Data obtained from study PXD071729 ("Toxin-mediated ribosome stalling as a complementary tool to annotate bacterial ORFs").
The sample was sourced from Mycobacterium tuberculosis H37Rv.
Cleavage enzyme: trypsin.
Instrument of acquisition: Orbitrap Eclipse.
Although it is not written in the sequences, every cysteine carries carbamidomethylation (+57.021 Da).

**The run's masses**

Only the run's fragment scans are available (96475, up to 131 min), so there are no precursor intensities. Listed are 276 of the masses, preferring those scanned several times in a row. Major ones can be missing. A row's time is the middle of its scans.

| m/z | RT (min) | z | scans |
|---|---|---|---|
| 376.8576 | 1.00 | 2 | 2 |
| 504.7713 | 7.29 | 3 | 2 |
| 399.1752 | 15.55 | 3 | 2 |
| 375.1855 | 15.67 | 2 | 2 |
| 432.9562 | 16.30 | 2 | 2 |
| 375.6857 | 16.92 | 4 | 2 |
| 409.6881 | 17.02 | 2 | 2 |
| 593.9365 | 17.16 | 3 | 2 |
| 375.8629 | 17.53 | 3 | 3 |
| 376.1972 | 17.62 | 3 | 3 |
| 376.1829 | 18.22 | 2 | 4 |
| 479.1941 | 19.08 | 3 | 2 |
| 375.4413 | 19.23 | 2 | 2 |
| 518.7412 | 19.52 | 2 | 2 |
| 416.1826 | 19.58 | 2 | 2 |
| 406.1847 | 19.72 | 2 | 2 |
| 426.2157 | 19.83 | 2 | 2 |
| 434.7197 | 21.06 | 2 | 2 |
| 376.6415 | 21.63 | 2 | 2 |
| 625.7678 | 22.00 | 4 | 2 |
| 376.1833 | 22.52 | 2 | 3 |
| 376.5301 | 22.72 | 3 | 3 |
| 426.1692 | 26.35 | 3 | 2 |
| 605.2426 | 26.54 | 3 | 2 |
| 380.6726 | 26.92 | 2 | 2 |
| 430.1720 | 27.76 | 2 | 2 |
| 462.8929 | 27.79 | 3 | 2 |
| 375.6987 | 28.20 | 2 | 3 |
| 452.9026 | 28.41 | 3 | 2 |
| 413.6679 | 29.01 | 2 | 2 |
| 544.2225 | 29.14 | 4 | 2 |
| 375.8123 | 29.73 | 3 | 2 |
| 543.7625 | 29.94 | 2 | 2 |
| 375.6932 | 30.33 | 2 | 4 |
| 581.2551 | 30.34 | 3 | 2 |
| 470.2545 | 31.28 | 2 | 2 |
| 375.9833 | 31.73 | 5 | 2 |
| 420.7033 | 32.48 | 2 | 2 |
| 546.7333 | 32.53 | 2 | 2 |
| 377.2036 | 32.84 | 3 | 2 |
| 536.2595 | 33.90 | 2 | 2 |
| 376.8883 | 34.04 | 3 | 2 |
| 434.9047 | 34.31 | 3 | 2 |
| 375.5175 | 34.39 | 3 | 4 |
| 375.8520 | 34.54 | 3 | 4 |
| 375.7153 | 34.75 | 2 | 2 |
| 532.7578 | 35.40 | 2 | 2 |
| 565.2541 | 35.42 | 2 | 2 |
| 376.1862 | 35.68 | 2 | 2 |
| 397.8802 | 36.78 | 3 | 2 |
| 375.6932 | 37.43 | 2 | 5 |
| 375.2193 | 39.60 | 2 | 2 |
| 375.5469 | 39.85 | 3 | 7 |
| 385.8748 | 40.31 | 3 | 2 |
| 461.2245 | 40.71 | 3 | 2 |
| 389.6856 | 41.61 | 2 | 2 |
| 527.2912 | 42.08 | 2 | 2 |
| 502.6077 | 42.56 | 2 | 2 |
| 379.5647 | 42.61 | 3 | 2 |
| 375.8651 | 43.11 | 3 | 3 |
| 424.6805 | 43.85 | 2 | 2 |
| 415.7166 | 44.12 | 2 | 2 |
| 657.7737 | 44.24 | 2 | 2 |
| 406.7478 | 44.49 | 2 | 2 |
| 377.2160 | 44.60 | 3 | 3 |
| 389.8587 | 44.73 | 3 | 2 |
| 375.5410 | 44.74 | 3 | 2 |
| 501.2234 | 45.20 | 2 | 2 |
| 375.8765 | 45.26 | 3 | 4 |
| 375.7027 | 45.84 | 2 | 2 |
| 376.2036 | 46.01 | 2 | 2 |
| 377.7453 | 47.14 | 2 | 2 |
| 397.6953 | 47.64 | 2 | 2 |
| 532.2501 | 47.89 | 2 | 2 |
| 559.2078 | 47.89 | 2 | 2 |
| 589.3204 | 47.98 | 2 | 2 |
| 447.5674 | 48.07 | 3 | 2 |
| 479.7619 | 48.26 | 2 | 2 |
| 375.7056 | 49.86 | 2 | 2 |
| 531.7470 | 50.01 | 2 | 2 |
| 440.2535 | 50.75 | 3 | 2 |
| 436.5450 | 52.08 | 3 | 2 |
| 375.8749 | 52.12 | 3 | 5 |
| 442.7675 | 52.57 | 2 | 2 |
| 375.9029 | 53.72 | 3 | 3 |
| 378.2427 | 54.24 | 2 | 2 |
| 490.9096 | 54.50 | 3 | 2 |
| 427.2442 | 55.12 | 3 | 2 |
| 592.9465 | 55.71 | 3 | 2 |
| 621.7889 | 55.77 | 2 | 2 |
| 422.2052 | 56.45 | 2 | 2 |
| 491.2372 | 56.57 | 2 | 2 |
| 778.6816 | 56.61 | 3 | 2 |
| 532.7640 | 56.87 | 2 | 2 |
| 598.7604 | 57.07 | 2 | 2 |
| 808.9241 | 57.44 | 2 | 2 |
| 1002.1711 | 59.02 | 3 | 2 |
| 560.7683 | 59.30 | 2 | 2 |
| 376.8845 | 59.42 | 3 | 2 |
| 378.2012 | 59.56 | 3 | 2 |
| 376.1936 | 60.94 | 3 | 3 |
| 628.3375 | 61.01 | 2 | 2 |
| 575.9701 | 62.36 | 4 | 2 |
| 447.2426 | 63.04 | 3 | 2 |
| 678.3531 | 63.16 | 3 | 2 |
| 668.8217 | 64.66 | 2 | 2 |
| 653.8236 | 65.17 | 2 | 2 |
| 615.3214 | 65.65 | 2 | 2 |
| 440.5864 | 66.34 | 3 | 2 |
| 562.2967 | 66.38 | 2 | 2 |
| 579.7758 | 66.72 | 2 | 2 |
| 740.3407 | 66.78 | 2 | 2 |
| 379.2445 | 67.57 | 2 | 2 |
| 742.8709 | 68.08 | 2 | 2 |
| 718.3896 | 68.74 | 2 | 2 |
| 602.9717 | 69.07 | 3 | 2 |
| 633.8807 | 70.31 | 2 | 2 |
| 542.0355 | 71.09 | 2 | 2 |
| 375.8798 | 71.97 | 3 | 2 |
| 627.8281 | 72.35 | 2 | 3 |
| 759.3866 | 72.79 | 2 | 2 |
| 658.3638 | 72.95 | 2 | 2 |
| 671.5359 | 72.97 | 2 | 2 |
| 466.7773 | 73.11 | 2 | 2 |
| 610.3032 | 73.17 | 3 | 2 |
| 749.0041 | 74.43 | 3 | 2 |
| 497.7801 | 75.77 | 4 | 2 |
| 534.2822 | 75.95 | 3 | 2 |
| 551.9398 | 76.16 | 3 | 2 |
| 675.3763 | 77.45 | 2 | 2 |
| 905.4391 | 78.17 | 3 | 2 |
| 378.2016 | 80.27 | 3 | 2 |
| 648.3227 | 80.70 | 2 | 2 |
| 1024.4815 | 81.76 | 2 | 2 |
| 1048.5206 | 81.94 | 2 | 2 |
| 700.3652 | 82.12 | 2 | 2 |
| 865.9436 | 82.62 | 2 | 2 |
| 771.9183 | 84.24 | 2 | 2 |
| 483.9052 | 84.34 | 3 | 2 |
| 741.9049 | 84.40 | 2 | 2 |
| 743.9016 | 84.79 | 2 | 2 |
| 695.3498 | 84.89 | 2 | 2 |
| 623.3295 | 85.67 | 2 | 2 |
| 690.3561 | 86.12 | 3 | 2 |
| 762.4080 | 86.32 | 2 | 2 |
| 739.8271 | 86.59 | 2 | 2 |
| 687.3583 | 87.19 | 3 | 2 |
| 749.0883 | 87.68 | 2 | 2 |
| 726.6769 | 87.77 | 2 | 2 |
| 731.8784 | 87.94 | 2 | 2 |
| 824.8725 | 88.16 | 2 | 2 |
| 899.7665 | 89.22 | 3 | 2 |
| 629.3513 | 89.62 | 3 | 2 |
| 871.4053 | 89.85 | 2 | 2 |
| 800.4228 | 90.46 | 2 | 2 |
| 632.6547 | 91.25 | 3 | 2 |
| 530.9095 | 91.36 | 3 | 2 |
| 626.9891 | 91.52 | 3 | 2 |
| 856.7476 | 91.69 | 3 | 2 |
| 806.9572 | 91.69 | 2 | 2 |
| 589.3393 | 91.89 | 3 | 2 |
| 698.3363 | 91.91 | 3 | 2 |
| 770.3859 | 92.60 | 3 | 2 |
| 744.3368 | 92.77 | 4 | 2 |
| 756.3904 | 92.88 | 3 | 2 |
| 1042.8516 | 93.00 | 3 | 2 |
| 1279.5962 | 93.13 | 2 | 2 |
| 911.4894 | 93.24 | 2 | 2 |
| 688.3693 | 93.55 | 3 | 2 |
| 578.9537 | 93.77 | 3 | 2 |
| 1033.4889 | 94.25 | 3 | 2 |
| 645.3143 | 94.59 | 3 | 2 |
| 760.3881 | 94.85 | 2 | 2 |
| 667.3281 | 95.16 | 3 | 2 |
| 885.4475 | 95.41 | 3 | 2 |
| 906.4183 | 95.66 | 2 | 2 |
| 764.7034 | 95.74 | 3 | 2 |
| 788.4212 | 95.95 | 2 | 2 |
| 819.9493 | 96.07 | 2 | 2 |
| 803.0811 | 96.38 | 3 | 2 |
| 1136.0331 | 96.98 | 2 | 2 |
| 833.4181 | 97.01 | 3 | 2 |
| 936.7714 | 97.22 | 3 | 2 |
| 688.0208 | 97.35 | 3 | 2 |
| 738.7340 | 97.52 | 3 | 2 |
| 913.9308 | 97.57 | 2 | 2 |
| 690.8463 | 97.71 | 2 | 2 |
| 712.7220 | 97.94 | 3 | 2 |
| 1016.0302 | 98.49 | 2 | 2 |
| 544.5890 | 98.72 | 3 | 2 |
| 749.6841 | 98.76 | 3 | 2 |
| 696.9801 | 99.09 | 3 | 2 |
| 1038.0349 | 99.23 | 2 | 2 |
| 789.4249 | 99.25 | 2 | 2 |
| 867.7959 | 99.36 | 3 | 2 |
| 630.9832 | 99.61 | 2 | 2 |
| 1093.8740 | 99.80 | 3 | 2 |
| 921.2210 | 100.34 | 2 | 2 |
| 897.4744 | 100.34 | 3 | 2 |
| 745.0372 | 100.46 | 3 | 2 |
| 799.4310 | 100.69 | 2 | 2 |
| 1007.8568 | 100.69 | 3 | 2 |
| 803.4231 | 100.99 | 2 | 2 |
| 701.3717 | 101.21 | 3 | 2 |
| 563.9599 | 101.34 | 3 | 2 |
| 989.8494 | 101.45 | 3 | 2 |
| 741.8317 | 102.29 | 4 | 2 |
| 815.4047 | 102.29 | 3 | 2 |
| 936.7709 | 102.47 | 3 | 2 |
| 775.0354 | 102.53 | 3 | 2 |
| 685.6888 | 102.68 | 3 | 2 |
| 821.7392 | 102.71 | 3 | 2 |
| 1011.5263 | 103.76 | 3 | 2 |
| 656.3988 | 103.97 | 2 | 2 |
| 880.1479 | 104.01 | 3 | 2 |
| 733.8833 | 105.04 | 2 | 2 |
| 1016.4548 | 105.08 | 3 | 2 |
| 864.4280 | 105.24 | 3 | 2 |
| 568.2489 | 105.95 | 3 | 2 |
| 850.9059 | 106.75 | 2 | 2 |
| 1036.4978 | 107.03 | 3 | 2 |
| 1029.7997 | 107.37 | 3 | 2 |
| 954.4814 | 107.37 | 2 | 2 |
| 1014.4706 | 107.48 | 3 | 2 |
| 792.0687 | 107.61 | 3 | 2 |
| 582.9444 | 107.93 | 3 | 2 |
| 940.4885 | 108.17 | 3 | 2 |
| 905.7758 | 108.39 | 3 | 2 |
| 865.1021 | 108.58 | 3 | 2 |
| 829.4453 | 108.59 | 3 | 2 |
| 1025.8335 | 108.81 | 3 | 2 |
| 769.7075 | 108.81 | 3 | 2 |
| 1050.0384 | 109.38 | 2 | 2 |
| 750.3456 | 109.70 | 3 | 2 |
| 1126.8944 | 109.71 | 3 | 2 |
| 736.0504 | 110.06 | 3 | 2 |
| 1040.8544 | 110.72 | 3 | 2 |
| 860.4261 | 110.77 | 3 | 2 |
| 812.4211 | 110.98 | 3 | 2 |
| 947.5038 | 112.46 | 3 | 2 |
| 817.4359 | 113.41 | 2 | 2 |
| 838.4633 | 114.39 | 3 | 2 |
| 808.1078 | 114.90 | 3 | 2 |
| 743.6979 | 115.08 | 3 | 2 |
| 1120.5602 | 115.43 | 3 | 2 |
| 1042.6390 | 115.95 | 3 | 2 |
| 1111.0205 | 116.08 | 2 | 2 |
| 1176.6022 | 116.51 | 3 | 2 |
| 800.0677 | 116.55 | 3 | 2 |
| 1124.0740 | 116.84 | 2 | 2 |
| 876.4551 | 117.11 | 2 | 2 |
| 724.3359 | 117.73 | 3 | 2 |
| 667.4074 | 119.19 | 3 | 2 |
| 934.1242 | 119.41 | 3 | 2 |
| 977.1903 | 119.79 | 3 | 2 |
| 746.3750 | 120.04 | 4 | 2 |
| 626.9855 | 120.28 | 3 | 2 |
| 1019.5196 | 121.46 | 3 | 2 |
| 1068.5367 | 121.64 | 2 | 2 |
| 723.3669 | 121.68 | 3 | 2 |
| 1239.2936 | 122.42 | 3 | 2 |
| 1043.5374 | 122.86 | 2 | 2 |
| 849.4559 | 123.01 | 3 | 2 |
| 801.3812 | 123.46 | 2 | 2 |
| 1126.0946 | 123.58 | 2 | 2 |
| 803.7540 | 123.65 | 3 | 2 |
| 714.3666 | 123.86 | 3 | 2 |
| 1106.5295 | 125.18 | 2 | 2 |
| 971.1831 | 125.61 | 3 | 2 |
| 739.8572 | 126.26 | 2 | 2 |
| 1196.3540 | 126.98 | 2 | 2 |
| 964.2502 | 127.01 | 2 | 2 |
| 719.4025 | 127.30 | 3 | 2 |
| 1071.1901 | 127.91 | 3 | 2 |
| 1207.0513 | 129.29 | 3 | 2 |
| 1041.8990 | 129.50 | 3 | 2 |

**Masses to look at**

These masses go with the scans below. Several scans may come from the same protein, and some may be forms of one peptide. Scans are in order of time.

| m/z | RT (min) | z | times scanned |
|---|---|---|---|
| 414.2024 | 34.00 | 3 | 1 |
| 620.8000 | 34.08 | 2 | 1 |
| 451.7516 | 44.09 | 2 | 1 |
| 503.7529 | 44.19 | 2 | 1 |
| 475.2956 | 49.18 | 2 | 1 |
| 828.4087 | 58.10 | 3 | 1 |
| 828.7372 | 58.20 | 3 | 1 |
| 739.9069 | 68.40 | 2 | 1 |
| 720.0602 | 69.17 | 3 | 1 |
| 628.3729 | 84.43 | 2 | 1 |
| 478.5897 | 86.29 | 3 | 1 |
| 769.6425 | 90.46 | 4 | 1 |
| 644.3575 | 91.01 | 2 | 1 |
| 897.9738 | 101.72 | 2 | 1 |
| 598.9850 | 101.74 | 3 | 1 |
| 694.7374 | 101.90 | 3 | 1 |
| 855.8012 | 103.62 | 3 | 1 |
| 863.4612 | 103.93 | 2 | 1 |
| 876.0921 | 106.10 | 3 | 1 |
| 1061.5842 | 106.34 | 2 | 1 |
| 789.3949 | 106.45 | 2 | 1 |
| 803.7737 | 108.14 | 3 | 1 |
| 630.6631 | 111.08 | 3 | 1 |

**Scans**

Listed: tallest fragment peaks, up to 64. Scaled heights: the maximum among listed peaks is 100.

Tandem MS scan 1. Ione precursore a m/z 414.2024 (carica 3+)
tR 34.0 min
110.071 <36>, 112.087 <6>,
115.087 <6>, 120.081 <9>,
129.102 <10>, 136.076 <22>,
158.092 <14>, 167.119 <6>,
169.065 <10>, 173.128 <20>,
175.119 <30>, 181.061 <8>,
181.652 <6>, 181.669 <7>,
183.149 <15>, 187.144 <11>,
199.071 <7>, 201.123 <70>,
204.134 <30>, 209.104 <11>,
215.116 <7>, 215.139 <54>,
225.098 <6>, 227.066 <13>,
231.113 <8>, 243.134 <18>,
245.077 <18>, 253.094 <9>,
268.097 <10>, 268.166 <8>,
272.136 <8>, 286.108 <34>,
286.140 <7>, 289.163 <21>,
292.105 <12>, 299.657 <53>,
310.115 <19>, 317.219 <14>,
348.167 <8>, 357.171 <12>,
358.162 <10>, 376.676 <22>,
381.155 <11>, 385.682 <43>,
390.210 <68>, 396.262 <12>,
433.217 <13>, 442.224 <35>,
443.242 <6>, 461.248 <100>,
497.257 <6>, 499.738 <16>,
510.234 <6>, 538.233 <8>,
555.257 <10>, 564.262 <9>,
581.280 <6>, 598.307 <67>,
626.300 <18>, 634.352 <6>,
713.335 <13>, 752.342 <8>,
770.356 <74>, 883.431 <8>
Likeliest peptide: LEDIGDHATGGR (prob. 99%)
Peaks accounted for: y5 (461.248), y8 (770.356), y4 (390.210), y6 (598.307), a2 (215.139), y6^2 (299.657), y8^2 (385.682), immonium H (110.071), y9^2 (442.224), y1 (175.119), y8-18^2 (376.676), y3 (289.163), int(GDH) (310.115), int(ED) (245.077), b2 (243.134), y10^2 (499.738), y1-17 (158.092), int(ED-18) (227.066), y7 (713.335), y9-18^2 (433.217), y7^2 (357.171), int(HA) (209.104), int(GDHA) (381.155), y11-18^2 (555.257), b3 (358.162), int(DH) (253.094), y11^2 (564.262), y3-17 (272.136), y8-18 (752.342), y7-18^2 (348.167), y2-17 (215.116), int(DIG) (286.140), y6-17 (581.280), immonium R-17 (112.087), int(DH-28) (225.098)

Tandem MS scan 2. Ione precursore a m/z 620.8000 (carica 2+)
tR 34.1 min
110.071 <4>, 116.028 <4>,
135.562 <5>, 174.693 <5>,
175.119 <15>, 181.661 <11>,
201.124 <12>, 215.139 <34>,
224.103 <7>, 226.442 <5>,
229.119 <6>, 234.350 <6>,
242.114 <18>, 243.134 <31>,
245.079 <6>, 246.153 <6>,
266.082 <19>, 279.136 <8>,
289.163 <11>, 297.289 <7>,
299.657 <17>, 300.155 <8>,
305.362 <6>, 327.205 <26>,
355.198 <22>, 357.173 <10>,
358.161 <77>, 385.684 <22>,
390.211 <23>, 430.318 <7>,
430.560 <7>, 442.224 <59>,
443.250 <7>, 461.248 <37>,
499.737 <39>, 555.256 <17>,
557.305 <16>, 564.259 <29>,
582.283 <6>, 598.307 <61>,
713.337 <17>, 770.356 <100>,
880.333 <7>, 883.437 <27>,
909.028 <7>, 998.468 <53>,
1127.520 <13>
Same neutral mass as scan 1, at another charge and at about the same time. Shared peaks include that scan's y6^2, y7, y7^2, y8, y8^2, y9^2, y10^2 and y11^2.
Likeliest peptide: LEDIGDHATGGR (prob. 99%)
Peaks accounted for: y8 (770.356), b3 (358.161), y6 (598.307), y9^2 (442.224), y10 (998.468), y10^2 (499.737), y5 (461.248), a2 (215.139), b2 (243.134), y11^2 (564.259), y9 (883.437), y4 (390.211), y8^2 (385.684), y11-18^2 (555.256), y7 (713.337), y6^2 (299.657), y1 (175.119), y11 (1127.520), int(DI-28) (201.124), y3 (289.163), y7^2 (357.173), int(DI) (229.119), int(ED) (245.079), immonium H (110.071)

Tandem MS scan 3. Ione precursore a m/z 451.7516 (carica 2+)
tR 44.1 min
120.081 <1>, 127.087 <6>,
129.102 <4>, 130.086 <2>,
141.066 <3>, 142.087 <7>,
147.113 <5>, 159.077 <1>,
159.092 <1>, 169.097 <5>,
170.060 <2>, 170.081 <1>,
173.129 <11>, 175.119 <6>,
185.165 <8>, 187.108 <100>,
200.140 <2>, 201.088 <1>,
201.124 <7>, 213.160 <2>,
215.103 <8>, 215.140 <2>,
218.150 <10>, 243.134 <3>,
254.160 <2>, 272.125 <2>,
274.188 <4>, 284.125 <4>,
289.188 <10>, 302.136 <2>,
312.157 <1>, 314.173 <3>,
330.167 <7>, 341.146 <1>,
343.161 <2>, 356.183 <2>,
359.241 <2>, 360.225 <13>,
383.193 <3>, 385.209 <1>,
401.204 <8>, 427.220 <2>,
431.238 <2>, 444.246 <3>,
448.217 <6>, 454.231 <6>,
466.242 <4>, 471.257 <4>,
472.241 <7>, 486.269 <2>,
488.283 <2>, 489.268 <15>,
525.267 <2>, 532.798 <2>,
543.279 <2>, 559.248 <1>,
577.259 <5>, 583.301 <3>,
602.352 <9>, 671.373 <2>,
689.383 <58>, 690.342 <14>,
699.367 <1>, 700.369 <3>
Likeliest peptide: LVIETGDR (prob. 90%)
Peaks accounted for: y6 (690.342), a2 (185.165), y1 (175.119), y4 (448.217), y5 (577.259), b2 (213.160), y5-18 (559.248)
Probable second peptide in the scan: ADPRPDPDELAR (3+), giving b3 (284.125), y3 (359.241), y4 (488.283), y6 (700.369)

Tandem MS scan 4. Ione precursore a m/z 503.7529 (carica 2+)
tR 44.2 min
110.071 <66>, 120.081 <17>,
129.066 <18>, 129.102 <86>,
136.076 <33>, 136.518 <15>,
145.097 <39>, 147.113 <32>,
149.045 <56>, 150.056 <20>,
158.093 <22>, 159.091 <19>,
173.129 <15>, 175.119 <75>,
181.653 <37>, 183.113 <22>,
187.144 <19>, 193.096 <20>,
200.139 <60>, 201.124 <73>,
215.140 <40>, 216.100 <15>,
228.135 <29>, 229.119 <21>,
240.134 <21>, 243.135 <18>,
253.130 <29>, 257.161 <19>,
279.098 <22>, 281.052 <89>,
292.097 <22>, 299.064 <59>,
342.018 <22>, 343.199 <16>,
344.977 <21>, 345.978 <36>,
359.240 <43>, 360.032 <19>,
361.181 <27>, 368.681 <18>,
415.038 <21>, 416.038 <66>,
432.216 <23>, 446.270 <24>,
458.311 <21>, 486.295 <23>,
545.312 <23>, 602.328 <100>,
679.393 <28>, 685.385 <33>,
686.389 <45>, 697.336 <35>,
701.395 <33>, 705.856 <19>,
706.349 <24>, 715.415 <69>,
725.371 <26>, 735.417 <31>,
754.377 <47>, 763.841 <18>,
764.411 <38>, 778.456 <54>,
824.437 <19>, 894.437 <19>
Likeliest peptide: SGM[Oxidation]LGLAGER (prob. 99%)
Peaks accounted for: y6 (602.328), y1 (175.119), y7 (715.415), y3 (361.181), y5 (545.312), y4 (432.216), y1-17 (158.093), b3 (292.097)

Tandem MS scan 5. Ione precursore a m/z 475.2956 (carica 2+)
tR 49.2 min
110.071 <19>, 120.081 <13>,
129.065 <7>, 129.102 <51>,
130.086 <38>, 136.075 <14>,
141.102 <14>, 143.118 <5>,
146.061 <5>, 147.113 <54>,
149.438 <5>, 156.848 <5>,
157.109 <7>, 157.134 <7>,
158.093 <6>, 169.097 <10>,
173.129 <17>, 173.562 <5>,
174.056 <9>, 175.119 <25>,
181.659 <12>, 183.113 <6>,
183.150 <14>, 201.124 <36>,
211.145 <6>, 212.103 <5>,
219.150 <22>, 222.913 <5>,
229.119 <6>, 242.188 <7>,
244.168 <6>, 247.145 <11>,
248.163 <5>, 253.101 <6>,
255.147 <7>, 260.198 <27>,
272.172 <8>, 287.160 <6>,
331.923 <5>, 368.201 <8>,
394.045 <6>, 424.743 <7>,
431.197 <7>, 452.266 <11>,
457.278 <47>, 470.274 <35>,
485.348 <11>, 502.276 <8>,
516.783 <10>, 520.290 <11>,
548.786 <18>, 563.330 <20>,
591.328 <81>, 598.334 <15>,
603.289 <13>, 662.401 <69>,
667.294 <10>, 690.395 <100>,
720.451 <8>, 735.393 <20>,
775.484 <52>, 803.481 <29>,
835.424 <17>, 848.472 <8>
Likeliest peptide: RYISAVLK (prob. 95%)
Peaks accounted for: b6 (690.395), b5 (591.328), a6 (662.401), y1 (147.113), a7 (775.484), y1-18 (129.102), y1-17 (130.086), b7 (803.481), y2 (260.198), a5 (563.330), immonium Y (136.075), b4 (520.290), b4-18 (502.276), y2-18 (242.188), b5-18^2 (287.160)
Probable second peptide in the scan: GASLTM[Oxidation]LHQPTPR (3+), giving b2 (129.065), y1 (175.119), y2 (272.172), y4 (470.274), y5 (598.334), y6 (735.393), y7 (848.472)

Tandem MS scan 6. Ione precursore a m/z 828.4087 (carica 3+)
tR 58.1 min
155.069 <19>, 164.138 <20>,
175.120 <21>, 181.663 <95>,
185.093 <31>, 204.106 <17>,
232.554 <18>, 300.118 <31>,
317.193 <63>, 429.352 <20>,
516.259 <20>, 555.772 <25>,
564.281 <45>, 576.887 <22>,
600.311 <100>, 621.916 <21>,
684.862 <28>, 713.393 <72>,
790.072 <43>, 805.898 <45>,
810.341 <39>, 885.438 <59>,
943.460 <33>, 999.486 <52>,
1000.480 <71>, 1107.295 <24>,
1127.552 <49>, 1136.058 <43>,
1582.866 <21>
Likeliest peptide: DPGPVSRPHPSDLQNGDLPADAAR selected as M+1 (prob. 80%); else DPGPVSRPHPSDLQN[Deamidated]GDLPADAAR (prob. 10%)
Fragments explained for the leading candidate: y6 (600.311), y7 (713.393), y19-17^2 (1000.480), y3 (317.193), y9 (885.438), y10 (999.486), b11 (1127.552), b11^2 (564.281), b9 (943.460), a2 (185.093), int(PSD) (300.118), b11-17^2 (555.772), y1 (175.120)

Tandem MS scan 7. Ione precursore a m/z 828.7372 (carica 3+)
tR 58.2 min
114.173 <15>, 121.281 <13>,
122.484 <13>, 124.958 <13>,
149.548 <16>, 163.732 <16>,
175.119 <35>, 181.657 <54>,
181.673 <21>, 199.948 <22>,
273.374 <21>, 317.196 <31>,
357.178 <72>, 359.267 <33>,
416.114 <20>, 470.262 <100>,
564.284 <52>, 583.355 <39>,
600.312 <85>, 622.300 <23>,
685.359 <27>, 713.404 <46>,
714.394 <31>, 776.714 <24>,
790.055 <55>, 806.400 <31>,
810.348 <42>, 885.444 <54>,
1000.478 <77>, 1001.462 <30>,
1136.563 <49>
Likeliest peptide: DPGPVSRPHPSDLQN[Deamidated]GDLPADAAR selected as M+1 (prob. 90%)
Peaks accounted for: y6 (600.312), y10 (1000.478), int(DLQ) (357.178), y9 (885.444), b11^2 (564.284), y7 (713.404), y1 (175.119), y3 (317.196), b8 (806.400)

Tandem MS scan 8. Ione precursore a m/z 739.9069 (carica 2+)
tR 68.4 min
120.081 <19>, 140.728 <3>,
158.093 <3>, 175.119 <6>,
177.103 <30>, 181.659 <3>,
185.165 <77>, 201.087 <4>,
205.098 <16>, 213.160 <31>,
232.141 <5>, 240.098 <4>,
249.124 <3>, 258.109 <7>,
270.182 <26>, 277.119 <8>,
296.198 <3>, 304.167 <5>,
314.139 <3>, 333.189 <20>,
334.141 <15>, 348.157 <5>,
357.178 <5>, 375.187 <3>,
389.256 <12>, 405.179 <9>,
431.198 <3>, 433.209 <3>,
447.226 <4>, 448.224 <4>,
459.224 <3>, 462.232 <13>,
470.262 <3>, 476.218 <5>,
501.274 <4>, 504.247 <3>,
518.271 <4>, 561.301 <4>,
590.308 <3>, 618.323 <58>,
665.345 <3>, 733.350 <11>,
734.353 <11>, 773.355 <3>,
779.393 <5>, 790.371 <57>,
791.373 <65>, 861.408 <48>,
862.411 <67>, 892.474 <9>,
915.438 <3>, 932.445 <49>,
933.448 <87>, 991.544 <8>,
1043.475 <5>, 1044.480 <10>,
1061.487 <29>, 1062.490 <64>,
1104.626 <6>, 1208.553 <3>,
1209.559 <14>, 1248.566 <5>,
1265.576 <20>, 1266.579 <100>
Likeliest peptide: SSTVLVINSGSSSLK (prob. 90%)
Peaks accounted for: y9 (892.474), y10 (991.544), b3-18 (258.109), y11 (1104.626), b4-18 (357.178), y8 (779.393), y7 (665.345), b5-18 (470.262), b4 (375.187)
Probable second peptide in the scan: LVGFEAAGDGVETGR (2+), giving y1 (175.119), b2 (213.160), y2 (232.141), b3 (270.182), y3 (333.189), y4 (462.232), y5 (561.301), y6 (618.323), y7 (733.350), y8 (790.371), y9 (861.408), y10 (932.445), y11 (1061.487), y12 (1208.553), y13 (1265.576)

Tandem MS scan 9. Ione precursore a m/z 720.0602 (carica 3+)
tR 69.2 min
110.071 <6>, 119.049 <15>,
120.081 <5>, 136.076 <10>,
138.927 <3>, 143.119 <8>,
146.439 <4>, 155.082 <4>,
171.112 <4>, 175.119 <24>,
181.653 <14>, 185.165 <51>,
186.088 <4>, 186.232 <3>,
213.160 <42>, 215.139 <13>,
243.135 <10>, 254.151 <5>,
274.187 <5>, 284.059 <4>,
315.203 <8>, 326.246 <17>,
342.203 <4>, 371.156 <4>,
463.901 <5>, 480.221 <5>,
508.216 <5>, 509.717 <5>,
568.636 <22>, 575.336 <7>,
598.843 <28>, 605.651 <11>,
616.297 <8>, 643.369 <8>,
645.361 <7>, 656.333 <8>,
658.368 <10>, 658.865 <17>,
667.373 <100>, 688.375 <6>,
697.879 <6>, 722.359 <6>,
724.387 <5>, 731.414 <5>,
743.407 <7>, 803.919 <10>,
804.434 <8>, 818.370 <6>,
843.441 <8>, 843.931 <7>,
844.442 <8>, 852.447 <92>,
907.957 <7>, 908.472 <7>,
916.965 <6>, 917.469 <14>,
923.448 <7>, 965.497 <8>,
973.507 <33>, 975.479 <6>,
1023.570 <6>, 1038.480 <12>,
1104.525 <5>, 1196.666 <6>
Likeliest peptide: IVLEPSADHPITIEPTNRR (prob. 90%)
Peaks accounted for: y11^2 (667.373), y15^2 (852.447), a2 (185.165), b2 (213.160), y17^2 (973.507), y10^2 (598.843), y1 (175.119), b3 (326.246), y11-17^2 (658.865), int(IT) (215.139), int(LE) (243.135), y14^2 (803.919), y11-18^2 (658.368), y5 (643.369), y15-18^2 (843.441), y16-18^2 (907.957), y15-17^2 (843.931), y10 (1196.666), immonium H (110.071), y16^2 (916.965), int(PSADH) (508.216), int(VLE) (342.203), int(PSAD) (371.156)

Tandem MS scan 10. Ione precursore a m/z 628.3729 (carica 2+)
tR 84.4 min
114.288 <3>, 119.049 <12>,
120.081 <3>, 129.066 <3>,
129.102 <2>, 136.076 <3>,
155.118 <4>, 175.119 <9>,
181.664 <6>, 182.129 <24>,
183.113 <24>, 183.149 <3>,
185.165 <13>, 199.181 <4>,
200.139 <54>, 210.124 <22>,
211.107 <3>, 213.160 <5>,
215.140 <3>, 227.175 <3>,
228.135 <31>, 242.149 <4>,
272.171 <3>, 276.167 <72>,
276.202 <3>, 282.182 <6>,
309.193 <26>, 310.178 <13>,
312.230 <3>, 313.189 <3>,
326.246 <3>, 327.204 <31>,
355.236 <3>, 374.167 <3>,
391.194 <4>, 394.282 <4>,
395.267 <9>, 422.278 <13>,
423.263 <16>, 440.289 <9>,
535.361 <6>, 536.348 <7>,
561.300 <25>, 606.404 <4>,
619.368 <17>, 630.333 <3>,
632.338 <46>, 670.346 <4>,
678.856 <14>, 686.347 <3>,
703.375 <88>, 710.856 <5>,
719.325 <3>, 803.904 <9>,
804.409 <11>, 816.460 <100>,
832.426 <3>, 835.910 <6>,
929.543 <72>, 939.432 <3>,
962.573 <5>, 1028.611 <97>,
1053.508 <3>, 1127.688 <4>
Likeliest peptide: QVVILAAGLDTR (prob. 99%)
Peaks accounted for: y8 (816.460), y10 (1028.611), y7 (703.375), y9 (929.543), y2 (276.167), a2 (200.139), y6 (632.338), b2 (228.135), b3 (327.204), b3-18 (309.193), y5 (561.300), b2-18 (210.124), p-18^2 (619.368), b4-17 (423.263), b4-18 (422.278), b3-17 (310.178), int(VI-28) (185.165), y1 (175.119), b4 (440.289), b5-17 (536.348), b5-18 (535.361), int(VI) (213.160), b10-18 (962.573), y11 (1127.688), y3 (391.194), int(IL-28) (199.181), b6-18 (606.404), int(AGL) (242.149), b2-17 (211.107), int(IL) (227.175), y3-17 (374.167), int(LAAG) (313.189), int(VIL) (326.246), int(VVI) (312.230), int(AG) (129.066), y7-17 (686.347)

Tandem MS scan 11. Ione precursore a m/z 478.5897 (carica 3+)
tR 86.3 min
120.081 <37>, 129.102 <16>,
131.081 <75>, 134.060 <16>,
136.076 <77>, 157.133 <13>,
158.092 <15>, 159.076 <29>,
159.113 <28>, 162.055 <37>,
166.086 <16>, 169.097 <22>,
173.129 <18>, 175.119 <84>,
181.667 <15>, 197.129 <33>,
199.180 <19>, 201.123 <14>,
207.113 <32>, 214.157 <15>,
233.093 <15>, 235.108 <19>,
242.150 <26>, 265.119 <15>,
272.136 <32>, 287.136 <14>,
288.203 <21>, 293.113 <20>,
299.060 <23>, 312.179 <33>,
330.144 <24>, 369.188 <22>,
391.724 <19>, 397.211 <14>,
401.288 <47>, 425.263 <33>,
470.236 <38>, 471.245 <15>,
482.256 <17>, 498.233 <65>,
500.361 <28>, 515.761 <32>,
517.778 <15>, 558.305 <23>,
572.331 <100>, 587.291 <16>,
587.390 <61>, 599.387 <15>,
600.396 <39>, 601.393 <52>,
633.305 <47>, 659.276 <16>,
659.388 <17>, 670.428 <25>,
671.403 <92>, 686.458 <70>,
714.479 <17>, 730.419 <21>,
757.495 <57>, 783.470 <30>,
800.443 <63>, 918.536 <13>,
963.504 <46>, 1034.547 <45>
Likeliest peptide: SAQLAYEVFIHR (prob. 99%)
Peaks accounted for: y4 (572.331), y5 (671.403), y1 (175.119), immonium Y (136.076), a2 (131.081), y6 (800.443), y7 (963.504), y8 (1034.547), immonium F (120.081), y2 (312.179), y3 (425.263), b2 (159.076), y6-18^2 (391.724), y7^2 (482.256), y1-17 (158.092), y8^2 (517.778), b3 (287.136)

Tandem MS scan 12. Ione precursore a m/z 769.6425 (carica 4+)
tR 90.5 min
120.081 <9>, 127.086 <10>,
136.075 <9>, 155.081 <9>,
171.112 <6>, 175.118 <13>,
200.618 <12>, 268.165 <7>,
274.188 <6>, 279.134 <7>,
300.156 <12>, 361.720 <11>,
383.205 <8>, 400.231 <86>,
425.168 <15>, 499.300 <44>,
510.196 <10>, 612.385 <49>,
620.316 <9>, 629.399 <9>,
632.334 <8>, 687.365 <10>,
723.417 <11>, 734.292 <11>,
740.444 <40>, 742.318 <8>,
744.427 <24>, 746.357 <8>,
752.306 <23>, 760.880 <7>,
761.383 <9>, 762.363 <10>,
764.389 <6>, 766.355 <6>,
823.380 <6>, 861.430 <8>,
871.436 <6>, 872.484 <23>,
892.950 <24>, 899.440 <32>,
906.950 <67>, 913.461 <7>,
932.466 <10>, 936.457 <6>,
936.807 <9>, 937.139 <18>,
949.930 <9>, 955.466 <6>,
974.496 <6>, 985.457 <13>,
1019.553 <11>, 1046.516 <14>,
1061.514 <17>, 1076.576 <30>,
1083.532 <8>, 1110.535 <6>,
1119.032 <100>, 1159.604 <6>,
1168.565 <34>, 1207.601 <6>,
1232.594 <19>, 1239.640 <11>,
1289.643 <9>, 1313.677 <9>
Likeliest peptide: GPIAFDALREPDRESSAPPDDVQLVPGAR (prob. 90%)
Peaks accounted for: b21^2 (1119.032), y4 (400.231), b17^2 (906.950), y6 (612.385), y5 (499.300), y7 (740.444), b22^2 (1168.565), b23^2 (1232.594), y26^3 13C (937.139), b20^2 (1061.514), int(PPDD) (425.168), y1 (175.118), int(DAL) (300.156), y4^2 (200.618), y7-17 (723.417), a2 (127.086), immonium F (120.081), b2 (155.081), y26^3 (936.807), y4-17 (383.205), y12^2 (632.334), b21^3 (746.357), b3 (268.165), b16^2 (871.436), y27^3 (974.496), b18^2 (955.466), y21^3 (764.389)

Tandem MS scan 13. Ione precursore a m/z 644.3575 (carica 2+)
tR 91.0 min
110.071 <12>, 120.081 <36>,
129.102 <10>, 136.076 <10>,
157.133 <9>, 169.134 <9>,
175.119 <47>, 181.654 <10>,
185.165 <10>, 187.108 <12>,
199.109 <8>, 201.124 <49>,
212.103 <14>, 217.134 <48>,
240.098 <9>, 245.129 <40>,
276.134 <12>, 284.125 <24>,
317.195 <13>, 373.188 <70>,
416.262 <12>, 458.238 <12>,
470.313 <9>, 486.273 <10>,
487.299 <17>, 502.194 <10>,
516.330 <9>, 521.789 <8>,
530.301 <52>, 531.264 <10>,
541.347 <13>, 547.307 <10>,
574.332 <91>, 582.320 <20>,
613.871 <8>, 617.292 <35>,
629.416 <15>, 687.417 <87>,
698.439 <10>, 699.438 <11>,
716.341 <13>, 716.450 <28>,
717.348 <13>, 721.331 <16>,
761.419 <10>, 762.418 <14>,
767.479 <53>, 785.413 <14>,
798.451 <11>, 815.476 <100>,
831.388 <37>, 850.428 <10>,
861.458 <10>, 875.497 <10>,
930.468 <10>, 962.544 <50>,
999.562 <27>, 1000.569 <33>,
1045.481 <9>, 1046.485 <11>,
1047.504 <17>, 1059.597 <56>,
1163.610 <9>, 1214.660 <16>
Likeliest peptide: DIPFQISAVAAR (prob. 99%)
Peaks accounted for: y8 (815.476), y6 (574.332), y7 (687.417), int(PFQ) (373.188), y10 (1059.597), y10^2 (530.301), y9 (962.544), a2 (201.124), int(PF-28) (217.134), y1 (175.119), int(PF) (245.129), immonium F (120.081), y5 (487.299), y3 (317.195), y4 (416.262), int(FQ) (276.134), y8-17 (798.451), int(IPFQ) (486.273), y10-17^2 (521.789)

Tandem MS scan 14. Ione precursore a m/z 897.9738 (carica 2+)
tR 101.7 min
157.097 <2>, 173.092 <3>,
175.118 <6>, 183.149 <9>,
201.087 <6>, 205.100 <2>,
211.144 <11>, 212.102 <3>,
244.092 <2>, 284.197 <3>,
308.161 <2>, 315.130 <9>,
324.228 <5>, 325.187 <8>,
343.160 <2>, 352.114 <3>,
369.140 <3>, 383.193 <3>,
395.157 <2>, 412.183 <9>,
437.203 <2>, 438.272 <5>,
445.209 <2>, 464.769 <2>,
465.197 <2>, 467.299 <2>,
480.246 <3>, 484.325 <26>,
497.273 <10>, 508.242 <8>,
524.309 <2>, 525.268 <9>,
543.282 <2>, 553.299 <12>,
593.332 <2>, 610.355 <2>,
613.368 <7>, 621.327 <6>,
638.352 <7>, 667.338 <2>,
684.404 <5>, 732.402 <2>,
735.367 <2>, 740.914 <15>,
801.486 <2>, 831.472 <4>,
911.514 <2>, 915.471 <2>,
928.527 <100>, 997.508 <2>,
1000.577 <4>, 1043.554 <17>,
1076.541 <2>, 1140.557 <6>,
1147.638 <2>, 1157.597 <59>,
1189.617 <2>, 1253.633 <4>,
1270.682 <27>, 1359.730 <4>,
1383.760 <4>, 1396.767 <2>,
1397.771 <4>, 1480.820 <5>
Likeliest peptide: AENPLINDPFAEPLVR (prob. 99%)
Peaks accounted for: y8 (928.527), y10 (1157.597), y11 (1270.682), y4 (484.325), y9 (1043.554), y13^2 (740.914), int(PLIND) (553.299), int(PL) (211.144), a5 (497.273), b4 (412.183), int(PL-28) (183.149), b3 (315.130), b5 (525.268), b5-17 (508.242), int(NPL) (325.187), y5 (613.368), b6 (638.352), y1 (175.118), b2 (201.087), b6-17 (621.327), int(NPLI) (438.272), y6 (684.404), int(PLI) (324.228), y13 (1480.820), y12 (1383.760), y7 (831.472), int(NP) (212.102), a2 (173.092), y4-17 (467.299), a6 (610.355), int(EN) (244.092), b4-17 (395.157), b7-17 (735.367), int(IND) (343.160), y13-17^2 (732.402), int(PFAE) (445.209), y8^2 (464.769)

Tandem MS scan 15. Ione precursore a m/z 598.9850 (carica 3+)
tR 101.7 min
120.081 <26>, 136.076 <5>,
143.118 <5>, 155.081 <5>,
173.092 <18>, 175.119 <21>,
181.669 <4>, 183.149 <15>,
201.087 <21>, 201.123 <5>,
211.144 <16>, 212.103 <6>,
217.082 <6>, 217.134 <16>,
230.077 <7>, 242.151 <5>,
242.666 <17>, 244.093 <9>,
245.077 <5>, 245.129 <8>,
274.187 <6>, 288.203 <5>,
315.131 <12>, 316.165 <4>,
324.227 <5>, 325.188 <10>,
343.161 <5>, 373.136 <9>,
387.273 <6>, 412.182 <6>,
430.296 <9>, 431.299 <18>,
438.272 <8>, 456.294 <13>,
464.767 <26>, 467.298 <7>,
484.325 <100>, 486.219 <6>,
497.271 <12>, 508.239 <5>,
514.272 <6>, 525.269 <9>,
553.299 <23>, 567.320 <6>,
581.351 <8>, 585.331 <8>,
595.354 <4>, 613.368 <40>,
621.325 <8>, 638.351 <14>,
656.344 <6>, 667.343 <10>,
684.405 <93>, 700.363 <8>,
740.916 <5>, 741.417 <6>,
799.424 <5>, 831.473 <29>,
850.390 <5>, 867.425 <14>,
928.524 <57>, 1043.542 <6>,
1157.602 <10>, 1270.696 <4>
Same neutral mass as scan 14, in a different charge state and at about the same time. The peaks in common include that scan's y6, y7, y8, y8^2, y9, y10, y11 and y13^2.
Likeliest peptide: AENPLINDPFAEPLVR (prob. 99%)
Peaks accounted for: y4 (484.325), y6 (684.405), y8 (928.524), y5 (613.368), y7 (831.473), immonium F (120.081), y8^2 (464.767), int(PLIND) (553.299), b2 (201.087), y1 (175.119), a2 (173.092), y4^2 (242.666), int(PF-28) (217.134), int(PL) (211.144), int(PL-28) (183.149), b6 (638.351), b8 (867.425), b3 (315.131), a5 (497.271), int(NPL) (325.188), y10 (1157.602), int(EN) (244.093), b5 (525.269), int(NPLI) (438.272), int(PF) (245.129), b6-17 (621.325), y4-17 (467.298), int(ND) (230.077), y3 (387.273), y9 (1043.542), y13^2 13C (741.417), b4 (412.182), int(NP) (212.103), y2 (274.187), int(IND) (343.161), int(PLI) (324.227), y13^2 (740.916), b5-17 (508.239), b8-17 (850.390), y11 (1270.696), y5-18 (595.354), int(PFA) (316.165)

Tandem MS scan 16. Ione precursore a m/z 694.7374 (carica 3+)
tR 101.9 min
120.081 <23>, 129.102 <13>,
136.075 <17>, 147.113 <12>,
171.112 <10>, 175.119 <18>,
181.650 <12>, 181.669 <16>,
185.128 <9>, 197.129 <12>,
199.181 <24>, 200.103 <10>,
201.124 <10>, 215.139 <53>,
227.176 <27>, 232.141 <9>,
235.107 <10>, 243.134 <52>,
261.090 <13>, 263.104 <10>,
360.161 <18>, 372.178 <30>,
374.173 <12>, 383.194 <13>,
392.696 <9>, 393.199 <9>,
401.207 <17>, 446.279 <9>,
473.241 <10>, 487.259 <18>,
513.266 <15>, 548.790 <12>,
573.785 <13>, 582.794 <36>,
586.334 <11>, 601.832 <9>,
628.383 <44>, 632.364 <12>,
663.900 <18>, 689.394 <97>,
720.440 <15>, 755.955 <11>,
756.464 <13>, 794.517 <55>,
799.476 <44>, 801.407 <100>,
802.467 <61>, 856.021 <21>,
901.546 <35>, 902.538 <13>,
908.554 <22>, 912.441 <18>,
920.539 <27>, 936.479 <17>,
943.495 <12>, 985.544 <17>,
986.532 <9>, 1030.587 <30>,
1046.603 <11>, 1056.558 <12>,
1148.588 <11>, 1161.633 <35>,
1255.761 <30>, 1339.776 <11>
Likeliest peptide: LEELSALAPLHNPPAVLGIK (prob. 99%)
Peaks accounted for: y8 (794.517), a2 (215.139), b2 (243.134), y16^2 (799.476), y12^2 (628.383), b3 (372.178), y12 (1255.761), y18^2 (920.539), y9 (908.554), y17^2 (856.021), y13^2 (663.900), int(ELSA) (401.207), y14^2 (720.440), y1-18 (129.102), y1 (147.113), y15^2 (755.955)

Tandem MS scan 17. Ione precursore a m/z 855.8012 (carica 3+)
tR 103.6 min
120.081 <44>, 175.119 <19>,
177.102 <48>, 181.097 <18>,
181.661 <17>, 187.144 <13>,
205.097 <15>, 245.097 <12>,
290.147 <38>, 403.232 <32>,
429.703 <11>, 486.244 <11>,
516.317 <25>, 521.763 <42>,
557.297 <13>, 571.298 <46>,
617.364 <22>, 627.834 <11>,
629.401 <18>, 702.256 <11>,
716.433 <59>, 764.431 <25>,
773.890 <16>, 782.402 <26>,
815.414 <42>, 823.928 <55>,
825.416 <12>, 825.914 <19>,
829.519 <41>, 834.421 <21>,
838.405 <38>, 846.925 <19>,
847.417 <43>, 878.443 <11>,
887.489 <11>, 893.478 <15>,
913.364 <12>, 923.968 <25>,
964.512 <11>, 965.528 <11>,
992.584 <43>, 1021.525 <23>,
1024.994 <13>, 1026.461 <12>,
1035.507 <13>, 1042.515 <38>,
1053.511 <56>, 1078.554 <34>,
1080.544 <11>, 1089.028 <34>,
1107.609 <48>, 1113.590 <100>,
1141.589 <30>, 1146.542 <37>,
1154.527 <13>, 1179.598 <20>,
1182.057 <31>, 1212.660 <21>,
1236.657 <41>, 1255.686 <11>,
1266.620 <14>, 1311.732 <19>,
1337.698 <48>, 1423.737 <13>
Likeliest peptide: RISSDDSPIAVLVVPTNEELAIAR (prob. 90%)
Peaks accounted for: y10 (1113.590), b11^2 (571.298), b10^2 (521.763), b12-18 (1236.657), b10 (1042.515), b11 (1141.589), y11 (1212.660), y12 (1311.732), y1 (175.119), y10^2 (557.297), b8^2 (429.703), b12^2 (627.834), b9^2 (486.244)

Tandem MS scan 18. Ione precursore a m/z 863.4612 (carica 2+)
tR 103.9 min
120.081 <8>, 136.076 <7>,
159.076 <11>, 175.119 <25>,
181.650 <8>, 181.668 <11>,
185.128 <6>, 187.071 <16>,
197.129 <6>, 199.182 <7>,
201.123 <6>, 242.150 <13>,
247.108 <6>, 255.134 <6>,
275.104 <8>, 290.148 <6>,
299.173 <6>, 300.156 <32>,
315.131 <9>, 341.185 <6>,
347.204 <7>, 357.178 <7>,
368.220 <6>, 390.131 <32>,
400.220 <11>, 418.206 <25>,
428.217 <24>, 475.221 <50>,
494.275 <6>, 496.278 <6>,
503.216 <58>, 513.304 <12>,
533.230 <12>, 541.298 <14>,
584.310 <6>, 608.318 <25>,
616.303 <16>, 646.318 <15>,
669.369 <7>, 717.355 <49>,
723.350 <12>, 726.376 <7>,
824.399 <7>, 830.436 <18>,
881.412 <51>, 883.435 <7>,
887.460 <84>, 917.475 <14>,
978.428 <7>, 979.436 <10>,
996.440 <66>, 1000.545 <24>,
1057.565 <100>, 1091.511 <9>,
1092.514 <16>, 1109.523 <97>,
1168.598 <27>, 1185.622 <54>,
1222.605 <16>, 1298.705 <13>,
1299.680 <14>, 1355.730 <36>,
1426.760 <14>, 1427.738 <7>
Likeliest peptide: DALAGLQGLGIALDQDR (prob. 99%)
Peaks accounted for: y10 (1057.565), y8 (887.460), y11 (1185.622), y6 (717.355), y13 (1355.730), b3 (300.156), y11-17 (1168.598), y3 (418.206), y1 (175.119), y9 (1000.545), b5 (428.217), y7 (830.436), b2 (187.071), y5 (646.318), y14 (1426.760), b6 (541.298), y12 (1298.705), int(LQ) (242.150), a6 (513.304), y4 (533.230), a2 (159.076), a5 (400.220), int(LDQ) (357.178), b8 (726.376), int(AL) (185.128), int(GLQ) (299.173), y11-18^2 (584.310), y2 (290.148)

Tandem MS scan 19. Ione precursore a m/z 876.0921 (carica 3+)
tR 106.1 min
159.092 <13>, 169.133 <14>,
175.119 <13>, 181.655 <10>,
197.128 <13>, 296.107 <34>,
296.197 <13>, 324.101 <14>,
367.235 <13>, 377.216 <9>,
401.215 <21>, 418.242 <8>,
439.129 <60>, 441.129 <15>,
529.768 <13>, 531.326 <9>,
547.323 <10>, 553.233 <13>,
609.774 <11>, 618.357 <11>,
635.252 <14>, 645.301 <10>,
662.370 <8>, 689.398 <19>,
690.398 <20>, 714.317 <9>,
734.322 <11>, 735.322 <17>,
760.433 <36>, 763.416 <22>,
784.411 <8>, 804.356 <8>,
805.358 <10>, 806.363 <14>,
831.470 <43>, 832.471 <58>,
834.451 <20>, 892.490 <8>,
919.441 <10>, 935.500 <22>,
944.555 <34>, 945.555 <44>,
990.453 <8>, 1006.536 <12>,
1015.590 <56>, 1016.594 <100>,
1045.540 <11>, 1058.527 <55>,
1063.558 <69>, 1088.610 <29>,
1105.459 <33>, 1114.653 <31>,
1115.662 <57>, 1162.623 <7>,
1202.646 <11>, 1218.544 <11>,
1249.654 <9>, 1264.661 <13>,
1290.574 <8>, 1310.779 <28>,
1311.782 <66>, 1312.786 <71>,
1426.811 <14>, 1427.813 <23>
Likeliest peptide: TRTDNDTWDLASSVGATATMIATAR selected as M+1 (prob. 99%)
Peaks accounted for: y11 (1063.558), b9 (1105.459), y7 (763.416), y9 (935.500), y4-17 (401.215), y8 (834.451), b9^2 (553.233), y1 (175.119), immonium W (159.092), y10 (1006.536), b10^2 (609.774), y11-18 (1045.540), b10 (1218.544), b7 13C (805.358), y13 (1249.654), y5 (531.326), y6 (662.370), b7 (804.356), y4 (418.242), y12 (1162.623)

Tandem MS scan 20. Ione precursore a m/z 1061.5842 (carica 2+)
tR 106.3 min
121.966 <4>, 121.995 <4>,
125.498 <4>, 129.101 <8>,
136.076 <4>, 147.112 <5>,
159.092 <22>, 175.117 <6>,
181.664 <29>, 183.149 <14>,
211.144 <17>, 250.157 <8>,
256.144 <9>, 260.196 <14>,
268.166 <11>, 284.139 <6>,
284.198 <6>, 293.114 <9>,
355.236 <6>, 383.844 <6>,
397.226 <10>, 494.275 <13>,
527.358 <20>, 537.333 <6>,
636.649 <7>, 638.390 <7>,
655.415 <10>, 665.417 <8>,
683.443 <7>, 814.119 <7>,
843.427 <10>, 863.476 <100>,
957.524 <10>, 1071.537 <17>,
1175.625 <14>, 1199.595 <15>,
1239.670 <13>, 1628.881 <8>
Likeliest peptide: LPWPPGTVVYEIDQPAVIK (prob. 90%)
Peaks accounted for: y16^2 (863.476), immonium W (159.092), y5 (527.358), b2 (211.144), y10 (1175.625), a2 (183.149), y2 (260.196), b4 (494.275), int(PAV) (268.166), b3 (397.226), y6 (655.415), int(PW-28) (256.144), int(YE) (293.114), y1-18 (129.101), y15 (1628.881), y6-17 (638.390), int(PW) (284.139), int(AVI) (284.198), y1 (147.112), immonium Y (136.076)

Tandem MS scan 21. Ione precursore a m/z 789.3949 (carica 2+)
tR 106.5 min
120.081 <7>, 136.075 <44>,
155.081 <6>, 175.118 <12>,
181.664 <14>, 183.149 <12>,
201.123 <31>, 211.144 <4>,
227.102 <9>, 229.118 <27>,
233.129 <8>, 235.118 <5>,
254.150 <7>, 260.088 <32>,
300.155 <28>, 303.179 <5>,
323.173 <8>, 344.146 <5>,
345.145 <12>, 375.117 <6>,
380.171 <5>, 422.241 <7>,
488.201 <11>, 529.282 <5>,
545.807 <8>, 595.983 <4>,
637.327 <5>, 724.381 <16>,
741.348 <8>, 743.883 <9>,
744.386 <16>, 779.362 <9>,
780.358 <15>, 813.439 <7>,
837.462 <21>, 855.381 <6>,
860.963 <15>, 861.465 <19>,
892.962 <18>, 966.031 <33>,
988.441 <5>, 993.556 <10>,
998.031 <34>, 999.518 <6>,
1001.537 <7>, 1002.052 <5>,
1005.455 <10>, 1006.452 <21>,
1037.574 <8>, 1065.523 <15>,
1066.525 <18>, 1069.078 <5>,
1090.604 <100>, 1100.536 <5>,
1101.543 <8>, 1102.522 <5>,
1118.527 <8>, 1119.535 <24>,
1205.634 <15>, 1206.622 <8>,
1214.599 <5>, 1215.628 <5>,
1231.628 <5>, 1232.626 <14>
Likeliest peptide: SGDLDPGVISYLWR (prob. 90%)
Peaks accounted for: y9 (1090.604), immonium Y (136.075), b3 (260.088), y6 (837.462), y5 (724.381), y10 (1205.634), y1 (175.118), b5 (488.201), y8 (993.556), y9^2 (545.807), b8 (741.348), int(PGV) (254.150), int(DLD) (344.146)

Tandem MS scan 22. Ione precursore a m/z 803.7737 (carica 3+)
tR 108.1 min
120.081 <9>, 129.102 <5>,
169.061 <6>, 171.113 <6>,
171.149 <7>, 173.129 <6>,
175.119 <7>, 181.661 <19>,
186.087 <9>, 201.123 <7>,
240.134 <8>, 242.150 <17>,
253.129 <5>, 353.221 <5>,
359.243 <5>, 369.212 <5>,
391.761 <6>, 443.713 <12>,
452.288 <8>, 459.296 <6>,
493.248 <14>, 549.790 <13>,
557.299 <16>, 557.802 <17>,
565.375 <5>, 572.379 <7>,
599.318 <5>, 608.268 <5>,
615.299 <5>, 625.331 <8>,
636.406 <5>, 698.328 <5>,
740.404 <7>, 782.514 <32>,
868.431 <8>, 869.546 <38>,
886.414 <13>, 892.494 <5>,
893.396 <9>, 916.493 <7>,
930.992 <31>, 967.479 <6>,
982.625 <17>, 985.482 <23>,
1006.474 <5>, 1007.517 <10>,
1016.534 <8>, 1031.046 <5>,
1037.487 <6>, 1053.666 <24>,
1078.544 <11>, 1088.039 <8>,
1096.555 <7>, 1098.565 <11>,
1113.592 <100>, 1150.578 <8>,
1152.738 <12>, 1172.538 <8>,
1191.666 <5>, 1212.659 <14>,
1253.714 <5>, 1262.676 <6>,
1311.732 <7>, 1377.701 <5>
Relative to scan 17, the neutral mass is about 156.08 Da lighter. The peaks in common include that scan's y1, y10, y10^2, y11 and y12. Shifted by that mass: scan 17's b10 to 886.414 (b9 here).
Likeliest peptide: ISSDDSPIAVLVVPTNEELAIAR (prob. 90%)
Peaks accounted for: y10 (1113.592), b10 (985.482), y10^2 13C (557.802), y10^2 (557.299), y11 (1212.659), b9 (886.414), b11 (1098.565), y9 (1016.534), y1 (175.119), y12 (1311.732), y10-17 (1096.555), b2 (201.123), a2 (173.129), b10-18 (967.479), int(SPIA) (369.212), y3 (359.243)

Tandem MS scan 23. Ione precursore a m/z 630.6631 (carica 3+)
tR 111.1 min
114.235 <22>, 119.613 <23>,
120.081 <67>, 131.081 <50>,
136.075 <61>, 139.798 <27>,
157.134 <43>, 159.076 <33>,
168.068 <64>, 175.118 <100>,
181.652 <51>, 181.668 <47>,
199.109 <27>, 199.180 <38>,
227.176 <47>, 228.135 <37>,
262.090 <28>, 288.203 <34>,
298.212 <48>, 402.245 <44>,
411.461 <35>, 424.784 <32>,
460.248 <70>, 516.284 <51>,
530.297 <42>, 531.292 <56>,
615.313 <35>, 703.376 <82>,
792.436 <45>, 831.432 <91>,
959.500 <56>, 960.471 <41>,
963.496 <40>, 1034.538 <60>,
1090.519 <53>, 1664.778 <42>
Likeliest peptide: SASTLLNLMQQATAVADR (prob. 90%)
Peaks accounted for: y1 (175.118), y8 (831.432), y7 (703.376), b5 (460.248), y9 (959.500), y5 (531.292), y10 (1090.519), a2 (131.081), y6-17 (615.313), b2 (159.076)

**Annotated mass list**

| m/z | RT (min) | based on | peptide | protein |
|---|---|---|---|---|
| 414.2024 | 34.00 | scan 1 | LEDIGDHATGGR | Rv3399 (or a close relative) |
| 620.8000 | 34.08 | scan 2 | LEDIGDHATGGR | Rv3399 (or a close relative) |
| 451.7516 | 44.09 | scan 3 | LVIETGDR | ackA |
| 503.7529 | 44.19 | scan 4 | SGM[Oxidation]LGLAGER | ackA |
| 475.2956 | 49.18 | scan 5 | RYISAVLK | Rv3399 (or a close relative) |
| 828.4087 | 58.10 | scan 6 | DPGPVSRPHPSDLQNGDLPADAAR selected as M+1 (uncertain) | mviN |
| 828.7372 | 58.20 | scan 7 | DPGPVSRPHPSDLQN[Deamidated]GDLPADAAR selected as M+1 | mviN |
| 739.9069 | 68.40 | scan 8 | SSTVLVINSGSSSLK | ackA |
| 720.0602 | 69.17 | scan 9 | IVLEPSADHPITIEPTNRR | Conserved protein (P96817) |
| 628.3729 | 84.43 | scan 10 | QVVILAAGLDTR | Rv3399 (or a close relative) |
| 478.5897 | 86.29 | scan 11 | SAQLAYEVFIHR | ackA |
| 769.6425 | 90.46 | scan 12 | GPIAFDALREPDRESSAPPDDVQLVPGAR | mviN |
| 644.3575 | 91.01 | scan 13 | DIPFQISAVAAR | mviN |
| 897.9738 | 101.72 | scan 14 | AENPLINDPFAEPLVR | Rv3399 (or a close relative) |
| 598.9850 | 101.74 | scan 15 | AENPLINDPFAEPLVR | Rv3399 (or a close relative) |
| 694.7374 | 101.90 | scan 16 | LEELSALAPLHNPPAVLGIK | ackA |
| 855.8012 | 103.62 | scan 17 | RISSDDSPIAVLVVPTNEELAIAR | ackA |
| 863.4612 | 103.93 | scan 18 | DALAGLQGLGIALDQDR | ackA |
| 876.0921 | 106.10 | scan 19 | TRTDNDTWDLASSVGATATMIATAR selected as M+1 | Rv3399 (or a close relative) |
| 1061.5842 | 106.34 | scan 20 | LPWPPGTVVYEIDQPAVIK | Rv3399 (or a close relative) |
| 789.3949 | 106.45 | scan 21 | SGDLDPGVISYLWR | ackA |
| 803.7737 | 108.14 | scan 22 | ISSDDSPIAVLVVPTNEELAIAR | ackA |
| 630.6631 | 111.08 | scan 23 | SASTLLNLMQQATAVADR | mviN |

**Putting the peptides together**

- Scans 1, 2, 5, 10, 14, 15, 19 and 20: 6 peptides of Putative S-adenosyl-L-methionine-dependent methyltransferase Rv3399 (Rv3399, P9WFH1). These scans cover residues 44-68, 74-89, 106-117, 144-155, 159-177 and 341-348 of its 348 residues. Each could also come from a close relative.
- Scans 3, 4, 8, 11, 16, 17, 18, 21 and 22: 9 peptides of Acetate kinase (ackA, P9WQH1). These scans cover residues 2-16, 97-116, 226-239, 256-265, 272-291, 325-341 and 351-374 of its 385 residues.
- Scans 6, 7, 12, 13 and 23: 4 peptides of Probable peptidoglycan biosynthesis protein MviN (mviN, P9WJK3). These scans cover residues 652-704, 908-919 and 929-946 of its 1184 residues.